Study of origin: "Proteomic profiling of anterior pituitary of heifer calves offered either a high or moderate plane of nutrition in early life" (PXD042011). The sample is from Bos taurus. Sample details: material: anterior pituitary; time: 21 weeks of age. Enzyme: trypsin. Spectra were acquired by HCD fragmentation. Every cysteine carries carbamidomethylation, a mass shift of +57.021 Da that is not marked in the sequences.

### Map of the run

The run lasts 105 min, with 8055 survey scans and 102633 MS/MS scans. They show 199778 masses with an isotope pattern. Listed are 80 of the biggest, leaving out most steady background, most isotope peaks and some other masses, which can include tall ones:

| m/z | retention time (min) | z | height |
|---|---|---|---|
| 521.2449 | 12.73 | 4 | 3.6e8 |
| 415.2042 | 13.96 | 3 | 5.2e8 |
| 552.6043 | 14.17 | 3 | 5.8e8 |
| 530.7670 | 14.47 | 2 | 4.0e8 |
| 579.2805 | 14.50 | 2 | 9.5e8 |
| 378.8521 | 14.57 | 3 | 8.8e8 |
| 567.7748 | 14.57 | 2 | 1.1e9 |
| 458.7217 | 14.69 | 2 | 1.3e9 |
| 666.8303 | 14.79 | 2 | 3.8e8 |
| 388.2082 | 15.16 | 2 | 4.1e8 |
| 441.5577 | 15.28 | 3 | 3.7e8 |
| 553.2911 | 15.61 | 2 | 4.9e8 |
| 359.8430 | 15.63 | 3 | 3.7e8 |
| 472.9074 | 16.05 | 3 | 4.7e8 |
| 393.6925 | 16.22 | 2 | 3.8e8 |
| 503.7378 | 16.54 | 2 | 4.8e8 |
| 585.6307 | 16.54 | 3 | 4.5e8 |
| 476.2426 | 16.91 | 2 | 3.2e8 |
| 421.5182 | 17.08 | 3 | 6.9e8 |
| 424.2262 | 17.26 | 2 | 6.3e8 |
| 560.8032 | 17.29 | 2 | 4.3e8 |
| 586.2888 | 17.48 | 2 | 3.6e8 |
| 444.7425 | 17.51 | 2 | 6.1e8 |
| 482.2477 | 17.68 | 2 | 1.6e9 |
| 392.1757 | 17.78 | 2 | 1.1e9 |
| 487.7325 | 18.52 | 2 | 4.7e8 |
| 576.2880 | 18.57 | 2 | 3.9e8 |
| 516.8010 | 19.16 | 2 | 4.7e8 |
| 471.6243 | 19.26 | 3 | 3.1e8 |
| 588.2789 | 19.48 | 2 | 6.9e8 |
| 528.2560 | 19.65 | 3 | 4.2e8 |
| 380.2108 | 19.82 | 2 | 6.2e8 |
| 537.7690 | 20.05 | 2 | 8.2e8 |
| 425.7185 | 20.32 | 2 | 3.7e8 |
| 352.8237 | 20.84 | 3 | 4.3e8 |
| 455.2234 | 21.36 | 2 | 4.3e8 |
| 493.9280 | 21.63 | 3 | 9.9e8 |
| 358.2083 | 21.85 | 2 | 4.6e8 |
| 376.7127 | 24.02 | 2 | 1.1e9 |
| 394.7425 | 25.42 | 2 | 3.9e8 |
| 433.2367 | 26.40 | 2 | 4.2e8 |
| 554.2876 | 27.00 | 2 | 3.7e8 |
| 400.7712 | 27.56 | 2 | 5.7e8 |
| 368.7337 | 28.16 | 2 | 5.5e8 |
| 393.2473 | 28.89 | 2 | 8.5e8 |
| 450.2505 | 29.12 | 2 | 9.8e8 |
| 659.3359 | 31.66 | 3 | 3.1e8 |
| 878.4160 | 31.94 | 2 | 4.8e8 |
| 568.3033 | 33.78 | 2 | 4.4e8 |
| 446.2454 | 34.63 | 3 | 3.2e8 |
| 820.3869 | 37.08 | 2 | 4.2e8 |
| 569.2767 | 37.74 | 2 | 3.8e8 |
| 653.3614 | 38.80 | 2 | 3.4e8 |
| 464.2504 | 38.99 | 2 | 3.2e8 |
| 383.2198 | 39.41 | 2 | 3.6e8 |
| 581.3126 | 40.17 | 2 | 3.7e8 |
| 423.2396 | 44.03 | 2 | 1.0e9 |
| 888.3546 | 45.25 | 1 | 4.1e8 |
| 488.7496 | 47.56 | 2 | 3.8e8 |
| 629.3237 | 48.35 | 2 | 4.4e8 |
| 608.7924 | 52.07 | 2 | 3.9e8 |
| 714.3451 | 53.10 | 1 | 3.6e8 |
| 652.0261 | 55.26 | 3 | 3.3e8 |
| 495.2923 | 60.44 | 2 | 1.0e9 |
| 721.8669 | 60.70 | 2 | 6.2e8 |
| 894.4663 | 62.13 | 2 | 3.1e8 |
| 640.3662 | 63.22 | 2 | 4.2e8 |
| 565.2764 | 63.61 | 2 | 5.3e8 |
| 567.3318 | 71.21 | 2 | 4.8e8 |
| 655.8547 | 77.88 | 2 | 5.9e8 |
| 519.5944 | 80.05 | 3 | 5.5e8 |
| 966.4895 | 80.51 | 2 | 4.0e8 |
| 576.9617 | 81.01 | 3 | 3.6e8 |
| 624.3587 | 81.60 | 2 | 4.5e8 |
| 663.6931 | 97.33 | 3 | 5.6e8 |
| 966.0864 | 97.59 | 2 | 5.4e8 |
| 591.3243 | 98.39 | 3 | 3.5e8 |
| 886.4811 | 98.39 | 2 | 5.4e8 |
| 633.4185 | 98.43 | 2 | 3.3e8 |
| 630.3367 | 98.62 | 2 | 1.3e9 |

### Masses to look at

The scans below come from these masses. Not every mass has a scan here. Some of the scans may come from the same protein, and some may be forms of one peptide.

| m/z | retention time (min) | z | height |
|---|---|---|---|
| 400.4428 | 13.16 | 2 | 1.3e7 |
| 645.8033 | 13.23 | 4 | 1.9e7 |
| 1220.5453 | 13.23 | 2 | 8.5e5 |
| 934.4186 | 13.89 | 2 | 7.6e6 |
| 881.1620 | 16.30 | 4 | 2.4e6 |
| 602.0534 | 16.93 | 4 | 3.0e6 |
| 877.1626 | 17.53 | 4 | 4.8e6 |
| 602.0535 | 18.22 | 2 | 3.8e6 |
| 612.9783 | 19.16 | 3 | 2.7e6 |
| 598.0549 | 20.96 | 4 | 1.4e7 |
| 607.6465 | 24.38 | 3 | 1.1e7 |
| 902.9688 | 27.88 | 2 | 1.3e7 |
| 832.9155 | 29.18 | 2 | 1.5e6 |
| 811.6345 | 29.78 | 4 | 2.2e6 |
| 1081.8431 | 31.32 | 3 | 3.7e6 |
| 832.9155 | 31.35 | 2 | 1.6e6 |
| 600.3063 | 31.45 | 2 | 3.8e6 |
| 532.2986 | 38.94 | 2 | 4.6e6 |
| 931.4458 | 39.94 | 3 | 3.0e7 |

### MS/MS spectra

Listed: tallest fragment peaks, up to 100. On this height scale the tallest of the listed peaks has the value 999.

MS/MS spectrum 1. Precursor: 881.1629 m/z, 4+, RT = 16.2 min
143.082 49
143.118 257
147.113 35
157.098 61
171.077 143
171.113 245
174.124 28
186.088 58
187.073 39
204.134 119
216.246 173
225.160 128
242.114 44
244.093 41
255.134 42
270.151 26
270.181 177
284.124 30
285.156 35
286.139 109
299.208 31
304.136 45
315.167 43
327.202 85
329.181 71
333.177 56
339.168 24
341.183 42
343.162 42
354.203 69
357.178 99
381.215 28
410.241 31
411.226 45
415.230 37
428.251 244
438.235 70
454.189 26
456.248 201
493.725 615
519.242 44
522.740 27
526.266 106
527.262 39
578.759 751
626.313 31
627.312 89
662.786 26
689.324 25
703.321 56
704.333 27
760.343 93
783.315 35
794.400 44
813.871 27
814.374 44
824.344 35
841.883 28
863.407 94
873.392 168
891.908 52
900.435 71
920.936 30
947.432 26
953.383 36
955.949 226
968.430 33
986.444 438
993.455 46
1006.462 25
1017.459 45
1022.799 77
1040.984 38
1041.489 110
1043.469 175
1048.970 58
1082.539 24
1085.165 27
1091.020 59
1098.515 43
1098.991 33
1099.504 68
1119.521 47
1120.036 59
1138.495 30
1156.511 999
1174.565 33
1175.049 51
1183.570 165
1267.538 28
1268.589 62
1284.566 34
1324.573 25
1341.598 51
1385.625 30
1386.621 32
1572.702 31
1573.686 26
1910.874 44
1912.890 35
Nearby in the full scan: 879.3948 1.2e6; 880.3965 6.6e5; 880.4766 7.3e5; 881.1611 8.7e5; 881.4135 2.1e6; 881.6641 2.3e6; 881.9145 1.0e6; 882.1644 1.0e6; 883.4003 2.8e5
Shortlist:
#1 GLVGEP[Oxidation]GP[Oxidation]AGSKGESGNKGEP[Oxidation]GAVGQP[Oxidation]GP[Oxidation]P[Oxidation]GPSGEEGK (65%)
From: Collagen alpha-2(I) chain (COL1A2, P02465), if the peptide is right
What each peak is: 143.082 (internal P[Oxidation]G-CO), 143.118 (a2), 147.113 (y1), 157.098 (internal VG), 171.077 (internal P[Oxidation]G), 171.113 (b2), 186.088 (internal GQ), 187.073 (internal GE), 204.134 (y2), 242.114 (internal QP[Oxidation]), 270.181 (b3), 284.124 (internal P[Oxidation]GP[Oxidation]), 285.156 (internal VGQ), 286.139 (internal VGE), 299.208 (a4), 315.167 (y3-H2O), 327.202 (b4), 333.177 (y3), 341.183 (internal P[Oxidation]GAV), 343.162 (y7-H2O 2+), 428.251 (a5), 438.235 (b5-H2O), 454.189 (internal P[Oxidation]GP[Oxidation]P[Oxidation]G), 456.248 (b5), 493.725 (y10 2+), 519.242 (y5), 526.266 (internal P[Oxidation]GAVGQ), 578.759 (y12 2+), 626.313 (b7), 662.786 (y14-NH3 2+), 703.321 (y7), 760.343 (y8), 813.871 (y35 4+), 873.392 (y9), 920.936 (b20 2+), 968.430 (y10-H2O), 986.444 (y10), 1022.799 (y33 3+), 1041.489 (b23 2+), 1043.469 (y11), 1082.539 (b12), 1091.020 (b24 2+), 1119.521 (b25 2+), 1138.495 (y12-H2O), 1156.511 (y12), 1174.565 (b26-H2O 2+), 1175.049 (b26-NH3 2+), 1183.570 (b26 2+), 1267.538 (y13-NH3), 1284.566 (y13), 1324.573 (y14-NH3), 1341.598 (y14)

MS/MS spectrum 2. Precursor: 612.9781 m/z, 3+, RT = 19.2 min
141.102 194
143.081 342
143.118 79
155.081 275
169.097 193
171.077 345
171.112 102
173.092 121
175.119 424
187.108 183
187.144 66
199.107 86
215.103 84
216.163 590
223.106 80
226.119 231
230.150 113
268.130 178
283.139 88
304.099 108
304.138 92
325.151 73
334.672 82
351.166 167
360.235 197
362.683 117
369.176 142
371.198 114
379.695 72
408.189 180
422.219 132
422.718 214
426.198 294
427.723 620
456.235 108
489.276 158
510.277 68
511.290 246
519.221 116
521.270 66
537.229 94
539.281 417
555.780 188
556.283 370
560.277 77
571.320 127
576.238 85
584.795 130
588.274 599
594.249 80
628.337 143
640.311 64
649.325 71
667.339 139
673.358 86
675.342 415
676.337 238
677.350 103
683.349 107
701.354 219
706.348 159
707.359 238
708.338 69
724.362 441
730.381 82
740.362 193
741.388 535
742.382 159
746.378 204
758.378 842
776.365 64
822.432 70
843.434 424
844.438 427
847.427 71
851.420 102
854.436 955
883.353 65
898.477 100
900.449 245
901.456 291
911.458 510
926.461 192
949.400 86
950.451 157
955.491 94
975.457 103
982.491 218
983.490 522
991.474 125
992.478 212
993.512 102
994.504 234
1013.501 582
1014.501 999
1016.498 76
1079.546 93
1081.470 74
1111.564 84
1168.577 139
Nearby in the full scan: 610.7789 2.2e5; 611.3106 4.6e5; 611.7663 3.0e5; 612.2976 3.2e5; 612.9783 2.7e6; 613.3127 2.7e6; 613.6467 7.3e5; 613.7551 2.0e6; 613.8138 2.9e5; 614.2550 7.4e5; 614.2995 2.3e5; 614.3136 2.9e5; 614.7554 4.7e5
Shortlist:
#1 RGSTGEIGPAGP[Oxidation]P[Oxidation]GP[Oxidation]P[Oxidation]GLR (75%)
From: Collagen alpha-2(I) chain (COL1A2, P02465), if the peptide is right
What each peak is: 175.119 (y1), 226.119 (internal GPA), 283.139 (internal GPAG), 362.683 (y7-NH3 2+), 371.198 (y7 2+), 379.695 (b8 2+), 427.723 (y8 2+), 456.235 (y9 2+), 560.277 (y12-NH3 2+), 571.320 (y5), 588.274 (b6), 628.337 (y6), 673.358 (a7), 683.349 (b7-H2O), 701.354 (b7), 724.362 (y7-NH3), 730.381 (a8), 740.362 (b8-H2O), 741.388 (y7), 758.378 (b8), 854.436 (y8), 898.477 (a10), 911.458 (y9), 926.461 (b10), 955.491 (a11), 982.491 (y10), 983.490 (b11), 1079.546 (y11)

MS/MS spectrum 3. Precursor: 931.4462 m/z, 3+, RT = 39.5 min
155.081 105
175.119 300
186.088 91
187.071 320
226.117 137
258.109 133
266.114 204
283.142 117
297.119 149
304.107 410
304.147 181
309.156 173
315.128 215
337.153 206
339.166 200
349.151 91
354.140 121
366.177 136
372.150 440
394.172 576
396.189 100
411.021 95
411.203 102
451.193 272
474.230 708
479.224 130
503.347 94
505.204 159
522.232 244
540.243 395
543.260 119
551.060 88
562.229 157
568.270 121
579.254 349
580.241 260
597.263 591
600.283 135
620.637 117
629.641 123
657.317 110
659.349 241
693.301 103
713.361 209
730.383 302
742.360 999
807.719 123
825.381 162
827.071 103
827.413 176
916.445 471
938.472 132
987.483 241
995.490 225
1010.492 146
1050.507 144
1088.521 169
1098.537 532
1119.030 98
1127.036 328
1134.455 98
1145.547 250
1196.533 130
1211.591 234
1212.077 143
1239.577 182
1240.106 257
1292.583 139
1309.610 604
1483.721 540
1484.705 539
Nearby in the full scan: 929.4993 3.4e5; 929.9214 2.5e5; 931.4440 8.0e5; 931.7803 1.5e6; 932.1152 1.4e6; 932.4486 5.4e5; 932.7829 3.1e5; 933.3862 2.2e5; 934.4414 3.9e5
Shortlist:
#1 GEQGPAGPP[Oxidation]GFQGLP[Oxidation]GPAGTAGEAGKP[Oxidation]GER (70%)
From: Collagen alpha-2(I) chain (COL1A2, P02465), if the peptide is right
What each peak is: 155.081 (internal GP), 175.119 (y1), 186.088 (internal QG), 187.071 (b2), 226.117 (internal GPA), 258.109 (internal EQ), 283.142 (internal QGP), 297.119 (b3-H2O), 315.128 (b3), 339.166 (internal AGPP[Oxidation]), 354.140 (b4-H2O), 372.150 (b4), 396.189 (internal P[Oxidation]GPAG), 451.193 (b5-H2O), 474.230 (y4), 522.232 (b6-H2O), 540.243 (b6), 579.254 (b7-H2O), 580.241 (b7-NH3), 597.263 (b7), 600.283 (y13-NH3 2+), 657.317 (y14 2+), 659.349 (y6), 713.361 (y7-NH3), 730.383 (y7), 742.360 (y16 2+), 827.413 (y18 2+), 916.445 (y9), 987.483 (y10), 1088.521 (y11), 1098.537 (y23 2+), 1127.036 (y24 2+), 1145.547 (y12), 1196.533 (b13), 1292.583 (b14-NH3), 1309.610 (b14), 1483.721 (y16)

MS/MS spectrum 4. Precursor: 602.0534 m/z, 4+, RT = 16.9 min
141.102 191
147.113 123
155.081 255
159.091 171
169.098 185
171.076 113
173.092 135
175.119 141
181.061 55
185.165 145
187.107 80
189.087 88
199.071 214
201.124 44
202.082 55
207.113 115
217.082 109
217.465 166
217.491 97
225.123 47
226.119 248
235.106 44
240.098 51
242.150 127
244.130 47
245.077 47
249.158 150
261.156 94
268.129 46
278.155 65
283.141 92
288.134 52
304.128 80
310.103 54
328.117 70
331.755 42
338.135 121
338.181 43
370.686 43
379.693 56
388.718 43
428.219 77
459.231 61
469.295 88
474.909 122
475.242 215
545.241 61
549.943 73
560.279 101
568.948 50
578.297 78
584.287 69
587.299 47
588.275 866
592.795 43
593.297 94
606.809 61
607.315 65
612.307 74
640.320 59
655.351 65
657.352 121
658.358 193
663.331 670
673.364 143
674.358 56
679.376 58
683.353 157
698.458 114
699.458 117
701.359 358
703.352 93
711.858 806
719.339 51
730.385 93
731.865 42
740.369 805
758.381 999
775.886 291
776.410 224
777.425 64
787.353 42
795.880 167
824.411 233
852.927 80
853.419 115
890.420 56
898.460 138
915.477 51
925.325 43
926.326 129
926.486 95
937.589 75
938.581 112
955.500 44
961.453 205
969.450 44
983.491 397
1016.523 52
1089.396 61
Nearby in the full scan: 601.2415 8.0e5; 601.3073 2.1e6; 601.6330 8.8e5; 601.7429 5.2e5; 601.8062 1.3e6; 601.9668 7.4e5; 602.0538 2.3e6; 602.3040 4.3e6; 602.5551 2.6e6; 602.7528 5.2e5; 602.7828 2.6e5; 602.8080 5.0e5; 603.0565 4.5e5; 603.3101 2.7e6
Shortlist:
#1 RGSTGEIGPAGPP[Oxidation]GP[Oxidation]P[Oxidation]GLRGNP[Oxidation]GSR (40%)
From: Collagen alpha-2(I) chain (COL1A2, P02465), if the peptide is right
What each peak is: 141.102 (internal PA-CO), 155.081 (internal GP), 169.098 (internal PA), 171.076 (internal P[Oxidation]G), 175.119 (y1), 189.087 (internal ST), 226.119 (internal GPA), 268.129 (internal GPP[Oxidation]), 283.141 (internal GPAG), 370.686 (b8-H2O 2+), 379.693 (b8 2+), 428.219 (b9 2+), 459.231 (b5), 474.909 (y14 3+), 549.943 (y17 3+), 560.279 (a6), 568.948 (y18 3+), 578.297 (y11 2+), 588.275 (b6), 606.809 (y12 2+), 607.315 (y12 2+ iso1), 663.331 (y13 2+), 673.364 (a7), 683.353 (b7-H2O), 701.359 (b7), 703.352 (y14-NH3 2+), 711.858 (y14 2+), 730.385 (a8), 740.369 (y15 2+), 758.381 (b8), 775.886 (y16 2+), 824.411 (y17 2+), 852.927 (y18 2+), 955.500 (a11), 983.491 (b11)

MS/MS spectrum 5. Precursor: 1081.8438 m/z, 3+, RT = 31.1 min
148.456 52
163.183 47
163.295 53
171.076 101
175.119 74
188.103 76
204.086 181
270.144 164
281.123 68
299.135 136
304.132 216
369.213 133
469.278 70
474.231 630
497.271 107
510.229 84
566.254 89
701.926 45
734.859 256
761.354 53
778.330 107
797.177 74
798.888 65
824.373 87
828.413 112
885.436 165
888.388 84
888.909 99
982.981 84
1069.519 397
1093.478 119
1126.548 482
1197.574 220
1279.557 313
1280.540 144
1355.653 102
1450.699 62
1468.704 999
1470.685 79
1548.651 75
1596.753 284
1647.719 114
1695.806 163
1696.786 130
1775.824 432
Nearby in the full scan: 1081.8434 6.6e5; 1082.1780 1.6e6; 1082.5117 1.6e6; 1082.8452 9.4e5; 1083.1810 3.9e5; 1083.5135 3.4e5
Shortlist:
#1 GPSGPP[Oxidation]GP[Oxidation]DGNKGEP[Oxidation]GVVGAP[Oxidation]GTAGPSGPSGLP[Oxidation]GER (30%)
#2 GPSGP[Oxidation]P[Oxidation]GPDGNKGEP[Oxidation]GVVGAP[Oxidation]GTAGPSGPSGLP[Oxidation]GER (5%)
The peaks do not settle the modification site.
From: Collagen alpha-2(I) chain (COL1A2, P02465), if the peptide is right
What each peak is (first sequence): 171.076 (internal P[Oxidation]G), 175.119 (y1), 270.144 (internal P[Oxidation]GV), 281.123 (b4-H2O), 299.135 (b4), 369.213 (internal P[Oxidation]GVV), 474.231 (y4), 497.271 (internal P[Oxidation]GVVGA), 566.254 (b7), 734.859 (y16 2+), 761.354 (y17-H2O 2+), 798.888 (y18 2+), 824.373 (b18 2+), 828.413 (y8), 885.436 (y9), 982.981 (y22 2+), 1069.519 (y11), 1093.478 (b12), 1126.548 (y12), 1197.574 (y13), 1279.557 (b14), 1355.653 (y15), 1450.699 (y16-H2O), 1468.704 (y16), 1470.685 (b34 2+), 1596.753 (y18), 1695.806 (y19), 1775.824 (b20)

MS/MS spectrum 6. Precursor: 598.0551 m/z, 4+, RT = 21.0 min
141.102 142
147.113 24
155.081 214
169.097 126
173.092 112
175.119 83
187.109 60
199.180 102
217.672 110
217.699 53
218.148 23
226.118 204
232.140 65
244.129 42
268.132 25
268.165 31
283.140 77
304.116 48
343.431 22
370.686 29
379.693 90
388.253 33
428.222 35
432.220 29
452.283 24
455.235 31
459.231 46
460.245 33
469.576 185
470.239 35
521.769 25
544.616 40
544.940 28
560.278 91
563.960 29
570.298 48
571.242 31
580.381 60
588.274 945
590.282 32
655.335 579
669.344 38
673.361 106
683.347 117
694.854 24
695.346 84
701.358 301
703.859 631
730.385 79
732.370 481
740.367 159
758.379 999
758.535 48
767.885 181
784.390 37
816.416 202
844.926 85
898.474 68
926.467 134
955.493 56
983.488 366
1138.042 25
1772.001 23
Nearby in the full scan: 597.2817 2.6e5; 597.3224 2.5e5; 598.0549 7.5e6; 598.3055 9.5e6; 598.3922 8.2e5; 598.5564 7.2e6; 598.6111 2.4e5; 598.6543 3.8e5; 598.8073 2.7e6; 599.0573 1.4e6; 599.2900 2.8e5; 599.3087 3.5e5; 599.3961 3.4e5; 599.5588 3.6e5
Shortlist:
#1 RGSTGEIGPAGPP[Oxidation]GPP[Oxidation]GLRGNP[Oxidation]GSR (70%)
From: Collagen alpha-2(I) chain (COL1A2, P02465), if the peptide is right
What each peak is: 141.102 (internal PA-CO), 155.081 (internal GP), 169.097 (internal PA), 175.119 (y1), 226.118 (internal GPA), 268.165 (internal IGP), 283.140 (internal GPAG), 370.686 (b8-H2O 2+), 379.693 (b8 2+), 428.222 (b9 2+), 432.220 (y4), 459.231 (b5), 469.576 (y14 3+), 521.769 (y10 2+), 544.616 (y17 3+), 560.278 (a6), 570.298 (y11 2+), 571.242 (b6-NH3), 588.274 (b6), 655.335 (y13 2+), 673.361 (a7), 683.347 (b7-H2O), 694.854 (y14-H2O 2+), 695.346 (y14-NH3 2+), 701.358 (b7), 703.859 (y14 2+), 730.385 (a8), 732.370 (y15 2+), 740.367 (b8-H2O), 758.379 (b8), 767.885 (y16 2+), 816.416 (y17 2+), 844.926 (y18 2+), 898.474 (a10), 926.467 (b10), 955.493 (a11), 983.488 (b11)

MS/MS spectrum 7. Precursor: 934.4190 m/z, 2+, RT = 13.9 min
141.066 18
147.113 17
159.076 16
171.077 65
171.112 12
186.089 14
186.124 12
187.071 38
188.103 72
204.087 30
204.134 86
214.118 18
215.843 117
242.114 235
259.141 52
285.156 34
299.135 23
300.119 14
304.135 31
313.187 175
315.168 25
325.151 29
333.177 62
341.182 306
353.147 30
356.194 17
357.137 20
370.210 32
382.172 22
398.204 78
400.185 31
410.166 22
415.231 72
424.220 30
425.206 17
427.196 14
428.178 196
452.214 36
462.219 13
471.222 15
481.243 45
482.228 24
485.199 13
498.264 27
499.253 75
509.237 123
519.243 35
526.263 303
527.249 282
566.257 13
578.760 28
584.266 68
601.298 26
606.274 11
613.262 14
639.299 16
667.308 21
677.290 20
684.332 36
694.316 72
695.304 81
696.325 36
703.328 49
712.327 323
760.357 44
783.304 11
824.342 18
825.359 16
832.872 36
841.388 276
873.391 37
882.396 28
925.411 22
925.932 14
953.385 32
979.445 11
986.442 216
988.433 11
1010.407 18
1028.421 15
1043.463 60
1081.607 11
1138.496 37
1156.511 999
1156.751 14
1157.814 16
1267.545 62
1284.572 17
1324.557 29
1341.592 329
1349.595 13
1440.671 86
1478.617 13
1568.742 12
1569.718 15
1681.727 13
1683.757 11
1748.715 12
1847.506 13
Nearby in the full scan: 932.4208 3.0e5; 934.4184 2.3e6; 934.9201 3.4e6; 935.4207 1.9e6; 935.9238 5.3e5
Shortlist:
#1 GEP[Oxidation]GAVGQP[Oxidation]GP[Oxidation]P[Oxidation]GPSGEEGK (90%)
From: Collagen alpha-2(I) chain (COL1A2, P02465)
What each peak is: 147.113 (y1), 159.076 (a2), 171.077 (internal P[Oxidation]G), 171.112 (internal AV), 186.089 (internal GQ), 186.124 (y2-H2O), 187.071 (b2), 204.134 (y2), 214.118 (internal QP[Oxidation]-CO), 242.114 (internal QP[Oxidation]), 285.156 (internal VGQ), 299.135 (internal GQP[Oxidation]), 300.119 (b3), 315.168 (y3-H2O), 333.177 (y3), 341.182 (internal P[Oxidation]GAV), 356.194 (internal AVGQ), 357.137 (b4), 398.204 (internal VGQP[Oxidation]), 400.185 (a5), 410.166 (b5-H2O), 428.178 (b5), 462.219 (y4), 499.253 (a6), 509.237 (b6-H2O), 519.243 (y5), 526.263 (internal P[Oxidation]GAVGQ), 527.249 (b6), 566.257 (b7-H2O), 578.760 (y12 2+), 584.266 (b7), 606.274 (y6), 684.332 (a8), 694.316 (b8-H2O), 695.304 (b8-NH3), 703.328 (y7), 712.327 (b8), 760.357 (y8), 832.872 (y18-NH3 2+), 841.388 (y18 2+), 873.391 (y9), 882.396 (b10), 925.411 (p-H2O 2+), 986.442 (y10), 1043.463 (y11), 1138.496 (y12-H2O), 1156.511 (y12), 1267.545 (y13-NH3), 1284.572 (y13), 1324.557 (y14-NH3), 1341.592 (y14), 1349.595 (b15), 1440.671 (y15)

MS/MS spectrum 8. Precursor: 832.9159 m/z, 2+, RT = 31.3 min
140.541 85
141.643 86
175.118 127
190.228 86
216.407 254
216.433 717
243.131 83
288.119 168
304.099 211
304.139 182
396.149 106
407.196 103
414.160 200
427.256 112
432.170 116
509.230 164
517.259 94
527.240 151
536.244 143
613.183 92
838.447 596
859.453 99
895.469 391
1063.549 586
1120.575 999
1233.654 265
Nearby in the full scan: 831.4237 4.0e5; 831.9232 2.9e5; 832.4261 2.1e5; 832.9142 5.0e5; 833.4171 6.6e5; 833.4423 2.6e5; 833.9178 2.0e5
Shortlist:
#1 GSTGEIGPAGPP[Oxidation]GP[Oxidation]P[Oxidation]GLR (30%)
#2 GSTGEIGPAGP[Oxidation]P[Oxidation]GPP[Oxidation]GLR (5%)
The peaks do not settle the modification site.
From: Collagen alpha-2(I) chain (COL1A2, P02465), if the peptide is right
What each peak is (first sequence): 175.118 (y1), 288.119 (internal TGE), 414.160 (b5-H2O), 432.170 (b5), 527.240 (b6-H2O), 838.447 (y8), 895.469 (y9), 1063.549 (y11), 1120.575 (y12), 1233.654 (y13)

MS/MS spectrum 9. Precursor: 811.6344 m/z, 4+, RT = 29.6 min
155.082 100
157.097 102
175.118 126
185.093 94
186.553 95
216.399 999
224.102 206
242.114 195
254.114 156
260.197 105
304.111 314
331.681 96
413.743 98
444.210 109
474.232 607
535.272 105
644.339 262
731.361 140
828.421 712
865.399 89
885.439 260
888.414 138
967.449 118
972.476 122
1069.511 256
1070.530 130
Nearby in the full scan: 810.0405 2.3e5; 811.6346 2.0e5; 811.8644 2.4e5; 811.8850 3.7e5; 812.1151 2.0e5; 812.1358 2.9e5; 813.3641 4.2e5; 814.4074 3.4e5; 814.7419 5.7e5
Shortlist:
#1 GPSGP[Oxidation]P[Oxidation]GPDGNKGEP[Oxidation]GVVGAP[Oxidation]GTAGPSGPSGLP[Oxidation]GER (15%)
#2 GPSGPP[Oxidation]GP[Oxidation]DGNKGEP[Oxidation]GVVGAP[Oxidation]GTAGPSGPSGLP[Oxidation]GER (15%)
The peaks do not settle the modification site.
From: Collagen alpha-2(I) chain (COL1A2, P02465), if the peptide is right
What each peak is (first sequence): 155.082 (b2), 157.097 (internal GV), 175.118 (y1), 185.093 (internal PS), 224.102 (b3-H2O), 242.114 (b3), 474.232 (y4), 535.272 (y11 2+), 644.339 (y6), 731.361 (y7), 828.421 (y8), 885.439 (y9), 888.414 (b20 2+), 972.476 (y10), 1069.511 (y11)

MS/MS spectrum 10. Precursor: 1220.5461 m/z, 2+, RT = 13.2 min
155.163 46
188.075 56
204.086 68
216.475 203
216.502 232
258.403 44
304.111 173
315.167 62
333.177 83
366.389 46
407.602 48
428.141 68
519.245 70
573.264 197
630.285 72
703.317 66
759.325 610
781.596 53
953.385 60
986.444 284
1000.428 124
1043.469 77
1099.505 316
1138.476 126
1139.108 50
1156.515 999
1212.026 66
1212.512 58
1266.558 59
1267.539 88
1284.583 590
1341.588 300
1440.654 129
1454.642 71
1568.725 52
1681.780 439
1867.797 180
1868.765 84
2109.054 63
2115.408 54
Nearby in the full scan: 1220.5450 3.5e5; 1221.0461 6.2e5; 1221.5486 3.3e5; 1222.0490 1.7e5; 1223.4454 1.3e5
Relative to scan 7, the neutral mass is about 572.25 Da heavier. Shared peaks include scan 7's y3, y5, y7, y10, y11, y14 and y15. Moved by the same mass: that scan's b2 to 759.325 (b8 here), b5 to 1000.428 (b11 here), b6 to 1099.505 (b12 here), b7 to 1156.515 (b13 here), b8 to 1284.583 (b14 here).
Shortlist:
#1 GESGNKGEP[Oxidation]GAVGQP[Oxidation]GP[Oxidation]P[Oxidation]GPSGEEGK (65%)
#2 GESGNKGEP[Oxidation]GAVGQP[Oxidation]GPP[Oxidation]GP[Oxidation]SGEEGK (10%)
The peaks do not settle the modification site.
From: Collagen alpha-2(I) chain (COL1A2, P02465), if the peptide is right
What each peak is (first sequence): 315.167 (y3-H2O), 333.177 (y3), 428.141 (b5-NH3), 519.245 (y5), 573.264 (b6), 630.285 (b7), 703.317 (y7), 759.325 (b8), 986.444 (y10), 1000.428 (b11), 1043.469 (y11), 1099.505 (b12), 1138.476 (b25-H2O 2+), 1156.515 (b13), 1212.026 (p-NH3 2+), 1266.558 (b14-H2O), 1267.539 (b14-NH3), 1284.583 (b14), 1341.588 (y14), 1440.654 (y15), 1454.642 (b16), 1568.725 (y17), 1681.780 (y18), 1867.797 (y20)

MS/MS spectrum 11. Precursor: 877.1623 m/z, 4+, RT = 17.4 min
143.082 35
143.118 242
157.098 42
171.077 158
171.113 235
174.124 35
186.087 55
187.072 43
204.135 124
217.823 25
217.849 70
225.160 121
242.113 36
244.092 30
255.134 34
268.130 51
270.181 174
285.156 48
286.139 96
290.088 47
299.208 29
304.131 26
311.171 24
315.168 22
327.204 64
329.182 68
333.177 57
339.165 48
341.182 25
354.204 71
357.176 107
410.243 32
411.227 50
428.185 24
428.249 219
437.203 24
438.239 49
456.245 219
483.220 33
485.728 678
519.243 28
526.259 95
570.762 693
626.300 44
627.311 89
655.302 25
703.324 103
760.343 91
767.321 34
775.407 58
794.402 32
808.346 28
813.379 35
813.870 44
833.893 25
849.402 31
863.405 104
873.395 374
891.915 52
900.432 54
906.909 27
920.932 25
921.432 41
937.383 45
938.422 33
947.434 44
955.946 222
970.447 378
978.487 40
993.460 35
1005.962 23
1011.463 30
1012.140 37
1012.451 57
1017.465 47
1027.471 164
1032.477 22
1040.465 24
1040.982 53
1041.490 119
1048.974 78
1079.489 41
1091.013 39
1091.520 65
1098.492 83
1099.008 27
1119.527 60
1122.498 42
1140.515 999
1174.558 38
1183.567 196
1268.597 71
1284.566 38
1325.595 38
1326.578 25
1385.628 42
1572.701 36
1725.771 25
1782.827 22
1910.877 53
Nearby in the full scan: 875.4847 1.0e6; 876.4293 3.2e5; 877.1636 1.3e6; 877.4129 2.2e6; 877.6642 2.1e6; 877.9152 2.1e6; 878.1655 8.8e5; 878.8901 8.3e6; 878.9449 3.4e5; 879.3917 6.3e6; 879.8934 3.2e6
Shortlist:
#1 GLVGEP[Oxidation]GP[Oxidation]AGSKGESGNKGEP[Oxidation]GAVGQP[Oxidation]GPP[Oxidation]GPSGEEGK (35%)
From: Collagen alpha-2(I) chain (COL1A2, P02465), if the peptide is right
What each peak is: 143.082 (internal P[Oxidation]G-CO), 143.118 (a2), 157.098 (internal VG), 171.077 (internal P[Oxidation]G), 171.113 (b2), 186.087 (internal GQ), 187.072 (internal GE), 204.135 (y2), 242.113 (internal QP[Oxidation]), 268.130 (internal P[Oxidation]GP), 270.181 (b3), 285.156 (internal VGQ), 286.139 (internal VGE), 299.208 (a4), 315.168 (y3-H2O), 327.204 (b4), 333.177 (y3), 341.182 (internal P[Oxidation]GAV), 428.249 (a5), 437.203 (y9 2+), 438.239 (b5-H2O), 456.245 (b5), 485.728 (y10 2+), 519.243 (y5), 526.259 (internal P[Oxidation]GAVGQ), 570.762 (y12 2+), 626.300 (b14-NH3 2+), 703.324 (y7), 760.343 (y8), 849.402 (b10-H2O), 873.395 (y9), 920.932 (b20 2+), 921.432 (b20 2+ iso1), 970.447 (y10), 1005.962 (b22 2+), 1017.465 (y33 3+), 1027.471 (y11), 1032.477 (b23-H2O 2+), 1041.490 (b23 2+), 1079.489 (y35 3+), 1091.013 (b24 2+), 1091.520 (b24 2+ iso1), 1119.527 (b25 2+), 1122.498 (y12-H2O), 1140.515 (y12), 1174.558 (b26-H2O 2+), 1183.567 (b26 2+), 1268.597 (b14), 1325.595 (y14)

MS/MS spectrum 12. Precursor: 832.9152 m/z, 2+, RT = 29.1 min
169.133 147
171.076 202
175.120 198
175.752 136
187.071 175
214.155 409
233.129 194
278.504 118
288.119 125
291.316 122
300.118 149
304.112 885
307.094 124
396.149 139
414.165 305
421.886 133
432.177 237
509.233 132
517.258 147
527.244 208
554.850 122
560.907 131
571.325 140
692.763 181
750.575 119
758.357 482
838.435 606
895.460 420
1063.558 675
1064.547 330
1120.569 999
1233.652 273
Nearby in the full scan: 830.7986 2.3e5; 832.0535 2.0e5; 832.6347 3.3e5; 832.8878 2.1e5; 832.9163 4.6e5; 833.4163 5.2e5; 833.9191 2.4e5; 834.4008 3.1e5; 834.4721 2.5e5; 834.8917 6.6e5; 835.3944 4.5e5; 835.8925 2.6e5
Shortlist:
#1 GSTGEIGPAGPP[Oxidation]GP[Oxidation]P[Oxidation]GLR (35%)
From: Collagen alpha-2(I) chain (COL1A2, P02465), if the peptide is right
What each peak is: 171.076 (internal P[Oxidation]G), 175.120 (y1), 187.071 (internal GE), 288.119 (internal TGE), 414.165 (b5-H2O), 432.177 (b5), 527.244 (b6-H2O), 571.325 (y5), 838.435 (y8), 895.460 (y9), 1063.558 (y11), 1120.569 (y12), 1233.652 (y13)

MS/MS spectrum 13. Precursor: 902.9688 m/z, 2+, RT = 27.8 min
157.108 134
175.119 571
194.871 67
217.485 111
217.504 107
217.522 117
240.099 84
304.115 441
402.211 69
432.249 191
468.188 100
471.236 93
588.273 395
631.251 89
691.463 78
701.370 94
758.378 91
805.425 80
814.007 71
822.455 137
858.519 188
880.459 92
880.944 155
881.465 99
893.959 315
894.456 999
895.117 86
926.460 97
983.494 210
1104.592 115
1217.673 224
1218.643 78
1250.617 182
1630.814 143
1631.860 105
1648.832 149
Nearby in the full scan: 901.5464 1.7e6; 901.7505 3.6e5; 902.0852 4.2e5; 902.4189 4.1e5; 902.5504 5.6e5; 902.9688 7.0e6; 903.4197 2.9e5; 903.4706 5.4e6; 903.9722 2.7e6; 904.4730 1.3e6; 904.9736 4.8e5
Shortlist:
#1 RGSTGEIGPAGPP[Oxidation]GPP[Oxidation]GLR (65%)
From: Collagen alpha-2(I) chain (COL1A2, P02465), if the peptide is right
What each peak is: 157.108 (y1-H2O), 175.119 (y1), 402.211 (b4), 588.273 (b6), 701.370 (b7), 758.378 (b8), 805.425 (y8-NH3), 822.455 (y8), 893.959 (p-H2O 2+), 894.456 (p-NH3 2+), 926.460 (b10), 983.494 (b11), 1104.592 (y12), 1217.673 (y13), 1250.617 (b14), 1630.814 (b18), 1648.832 (y18)

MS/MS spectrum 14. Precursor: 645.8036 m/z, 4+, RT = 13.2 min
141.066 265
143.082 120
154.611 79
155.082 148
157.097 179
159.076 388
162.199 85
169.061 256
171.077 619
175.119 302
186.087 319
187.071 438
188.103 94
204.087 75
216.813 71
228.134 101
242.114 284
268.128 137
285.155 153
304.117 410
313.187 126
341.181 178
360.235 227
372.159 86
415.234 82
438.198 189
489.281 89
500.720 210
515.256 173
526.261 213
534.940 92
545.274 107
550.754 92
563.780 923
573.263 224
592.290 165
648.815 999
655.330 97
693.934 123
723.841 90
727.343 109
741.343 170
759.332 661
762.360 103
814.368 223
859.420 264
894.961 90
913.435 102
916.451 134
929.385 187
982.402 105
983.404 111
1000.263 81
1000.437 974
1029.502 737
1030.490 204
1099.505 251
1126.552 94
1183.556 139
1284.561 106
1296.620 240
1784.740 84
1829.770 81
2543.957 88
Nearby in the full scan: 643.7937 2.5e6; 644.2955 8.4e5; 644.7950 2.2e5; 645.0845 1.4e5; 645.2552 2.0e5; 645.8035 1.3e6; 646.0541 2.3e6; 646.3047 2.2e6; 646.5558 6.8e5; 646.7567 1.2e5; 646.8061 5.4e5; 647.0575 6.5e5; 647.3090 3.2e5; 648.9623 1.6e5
Shortlist:
#1 GESGNKGEP[Oxidation]GAVGQP[Oxidation]GPP[Oxidation]GPSGEEGKR (70%)
From: Collagen alpha-2(I) chain (COL1A2, P02465), if the peptide is right
What each peak is: 143.082 (internal P[Oxidation]G-CO), 155.082 (internal GP), 157.097 (internal VG), 159.076 (a2), 169.061 (b2-H2O), 171.077 (internal P[Oxidation]G), 175.119 (y1), 186.087 (internal GQ), 187.071 (b2), 228.134 (internal GAV), 242.114 (internal QP[Oxidation]), 268.128 (internal P[Oxidation]GP), 285.155 (internal VGQ), 341.181 (internal P[Oxidation]GAV), 360.235 (y3), 438.198 (internal P[Oxidation]GPP[Oxidation]G), 489.281 (y4), 500.720 (b11 2+), 515.256 (y10 2+), 526.261 (internal P[Oxidation]GAVGQ), 563.780 (y11 2+), 573.263 (b6), 592.290 (y12 2+), 648.815 (y13 2+), 759.332 (b8), 859.420 (y8), 916.451 (y9), 929.385 (b10), 983.404 (b11-NH3), 1000.437 (b11), 1029.502 (y10), 1099.505 (b12), 1126.552 (y11), 1183.556 (y12), 1296.620 (y13)

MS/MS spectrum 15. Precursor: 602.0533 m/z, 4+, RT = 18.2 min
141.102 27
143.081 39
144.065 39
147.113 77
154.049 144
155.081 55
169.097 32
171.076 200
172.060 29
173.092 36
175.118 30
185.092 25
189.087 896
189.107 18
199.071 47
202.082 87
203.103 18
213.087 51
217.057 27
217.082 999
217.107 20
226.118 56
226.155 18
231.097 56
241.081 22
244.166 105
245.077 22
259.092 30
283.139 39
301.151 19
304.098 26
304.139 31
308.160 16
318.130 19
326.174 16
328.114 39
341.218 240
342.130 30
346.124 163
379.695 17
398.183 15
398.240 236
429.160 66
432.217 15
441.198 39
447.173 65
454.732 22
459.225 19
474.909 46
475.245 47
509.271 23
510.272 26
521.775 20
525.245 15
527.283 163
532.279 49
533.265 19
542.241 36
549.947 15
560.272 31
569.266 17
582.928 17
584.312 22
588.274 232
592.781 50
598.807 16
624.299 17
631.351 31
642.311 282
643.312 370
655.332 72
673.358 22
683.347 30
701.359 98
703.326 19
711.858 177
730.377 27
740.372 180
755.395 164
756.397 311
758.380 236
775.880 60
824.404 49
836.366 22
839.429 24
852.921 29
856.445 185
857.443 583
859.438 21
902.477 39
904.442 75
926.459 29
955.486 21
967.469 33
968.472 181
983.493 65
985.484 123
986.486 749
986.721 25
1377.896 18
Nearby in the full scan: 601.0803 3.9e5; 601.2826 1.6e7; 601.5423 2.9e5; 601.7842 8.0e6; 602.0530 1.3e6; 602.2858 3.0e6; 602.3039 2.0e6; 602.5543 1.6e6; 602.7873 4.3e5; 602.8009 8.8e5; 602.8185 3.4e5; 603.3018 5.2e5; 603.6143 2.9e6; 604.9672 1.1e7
Shortlist:
#1 RGSTGEIGPAGP[Oxidation]P[Oxidation]GPP[Oxidation]GLRGNP[Oxidation]GSR (70%)
From: Collagen alpha-2(I) chain (COL1A2, P02465), if the peptide is right
What each peak is: 175.118 (y1), 379.695 (b8 2+), 432.217 (y4), 454.732 (b10-H2O 2+), 459.225 (b5), 474.909 (y14 3+), 475.245 (y14 3+ iso1), 521.775 (y10 2+), 549.947 (y17 3+), 588.274 (b6), 598.807 (y12 2+), 655.332 (y13 2+), 673.358 (a7), 683.347 (b7-H2O), 701.359 (b7), 711.858 (y14 2+), 740.372 (y15 2+), 758.380 (b8), 775.880 (y16 2+), 824.404 (y17 2+), 852.921 (y18 2+), 926.459 (b10), 983.493 (b11)

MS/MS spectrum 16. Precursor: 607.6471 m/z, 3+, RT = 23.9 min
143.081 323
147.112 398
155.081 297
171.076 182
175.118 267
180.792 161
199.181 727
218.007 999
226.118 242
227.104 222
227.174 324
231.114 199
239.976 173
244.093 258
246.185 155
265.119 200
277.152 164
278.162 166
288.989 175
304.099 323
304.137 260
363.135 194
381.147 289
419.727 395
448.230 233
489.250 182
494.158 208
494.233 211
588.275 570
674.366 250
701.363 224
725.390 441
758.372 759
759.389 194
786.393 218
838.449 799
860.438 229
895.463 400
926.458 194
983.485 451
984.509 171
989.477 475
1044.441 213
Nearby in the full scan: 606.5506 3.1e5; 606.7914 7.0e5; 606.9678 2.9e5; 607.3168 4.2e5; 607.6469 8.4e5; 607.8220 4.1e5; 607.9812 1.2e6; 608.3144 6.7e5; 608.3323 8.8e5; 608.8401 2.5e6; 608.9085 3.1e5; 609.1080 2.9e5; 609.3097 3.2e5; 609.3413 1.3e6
Shortlist:
#1 RGSTGEIGPAGP[Oxidation]P[Oxidation]GPP[Oxidation]GLR (35%)
From: Collagen alpha-2(I) chain (COL1A2, P02465), if the peptide is right
What each peak is: 175.118 (y1), 226.118 (internal GPA), 278.162 (y5 2+), 419.727 (y8 2+), 448.230 (y9 2+), 588.275 (b6), 701.363 (b7), 725.390 (y7), 758.372 (b8), 838.449 (y8), 895.463 (y9), 926.458 (b10), 983.485 (b11)

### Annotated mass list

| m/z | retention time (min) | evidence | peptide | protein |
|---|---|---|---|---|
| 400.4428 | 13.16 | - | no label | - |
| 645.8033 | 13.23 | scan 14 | GESGNKGEP[Oxidation]GAVGQP[Oxidation]GPP[Oxidation]GPSGEEGKR (uncertain) | COL1A2, if the peptide is right |
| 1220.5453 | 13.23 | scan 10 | GESGNKGEP[Oxidation]GAVGQP[Oxidation]GP[Oxidation]P[Oxidation]GPSGEEGK (uncertain) | COL1A2, if the peptide is right |
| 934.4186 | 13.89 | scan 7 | GEP[Oxidation]GAVGQP[Oxidation]GP[Oxidation]P[Oxidation]GPSGEEGK | COL1A2 |
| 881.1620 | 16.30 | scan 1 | GLVGEP[Oxidation]GP[Oxidation]AGSKGESGNKGEP[Oxidation]GAVGQP[Oxidation]GP[Oxidation]P[Oxidation]GPSGEEGK (uncertain) | COL1A2, if the peptide is right |
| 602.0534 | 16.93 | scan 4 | RGSTGEIGPAGPP[Oxidation]GP[Oxidation]P[Oxidation]GLRGNP[Oxidation]GSR (only a guess) | COL1A2, if the peptide is right |
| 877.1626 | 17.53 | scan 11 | GLVGEP[Oxidation]GP[Oxidation]AGSKGESGNKGEP[Oxidation]GAVGQP[Oxidation]GPP[Oxidation]GPSGEEGK (only a guess) | COL1A2, if the peptide is right |
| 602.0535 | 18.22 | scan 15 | RGSTGEIGPAGP[Oxidation]P[Oxidation]GPP[Oxidation]GLRGNP[Oxidation]GSR (uncertain) | COL1A2, if the peptide is right |
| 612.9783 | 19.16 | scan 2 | RGSTGEIGPAGP[Oxidation]P[Oxidation]GP[Oxidation]P[Oxidation]GLR (uncertain) | COL1A2, if the peptide is right |
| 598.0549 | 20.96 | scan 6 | RGSTGEIGPAGPP[Oxidation]GPP[Oxidation]GLRGNP[Oxidation]GSR (uncertain) | COL1A2, if the peptide is right |
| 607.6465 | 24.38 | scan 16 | RGSTGEIGPAGP[Oxidation]P[Oxidation]GPP[Oxidation]GLR (only a guess) | COL1A2, if the peptide is right |
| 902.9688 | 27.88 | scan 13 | RGSTGEIGPAGPP[Oxidation]GPP[Oxidation]GLR (uncertain) | COL1A2, if the peptide is right |
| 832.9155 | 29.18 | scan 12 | GSTGEIGPAGPP[Oxidation]GP[Oxidation]P[Oxidation]GLR (only a guess) | COL1A2, if the peptide is right |
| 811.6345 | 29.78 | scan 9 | GPSGP[Oxidation]P[Oxidation]GPDGNKGEP[Oxidation]GVVGAP[Oxidation]GTAGPSGPSGLP[Oxidation]GER (only a guess) | COL1A2, if the peptide is right |
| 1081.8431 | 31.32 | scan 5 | GPSGPP[Oxidation]GP[Oxidation]DGNKGEP[Oxidation]GVVGAP[Oxidation]GTAGPSGPSGLP[Oxidation]GER (only a guess) | COL1A2, if the peptide is right |
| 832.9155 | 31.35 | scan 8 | GSTGEIGPAGPP[Oxidation]GP[Oxidation]P[Oxidation]GLR (only a guess) | COL1A2, if the peptide is right |
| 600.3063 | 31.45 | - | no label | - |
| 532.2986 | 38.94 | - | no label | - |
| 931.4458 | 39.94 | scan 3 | GEQGPAGPP[Oxidation]GFQGLP[Oxidation]GPAGTAGEAGKP[Oxidation]GER (uncertain) | COL1A2, if the peptide is right |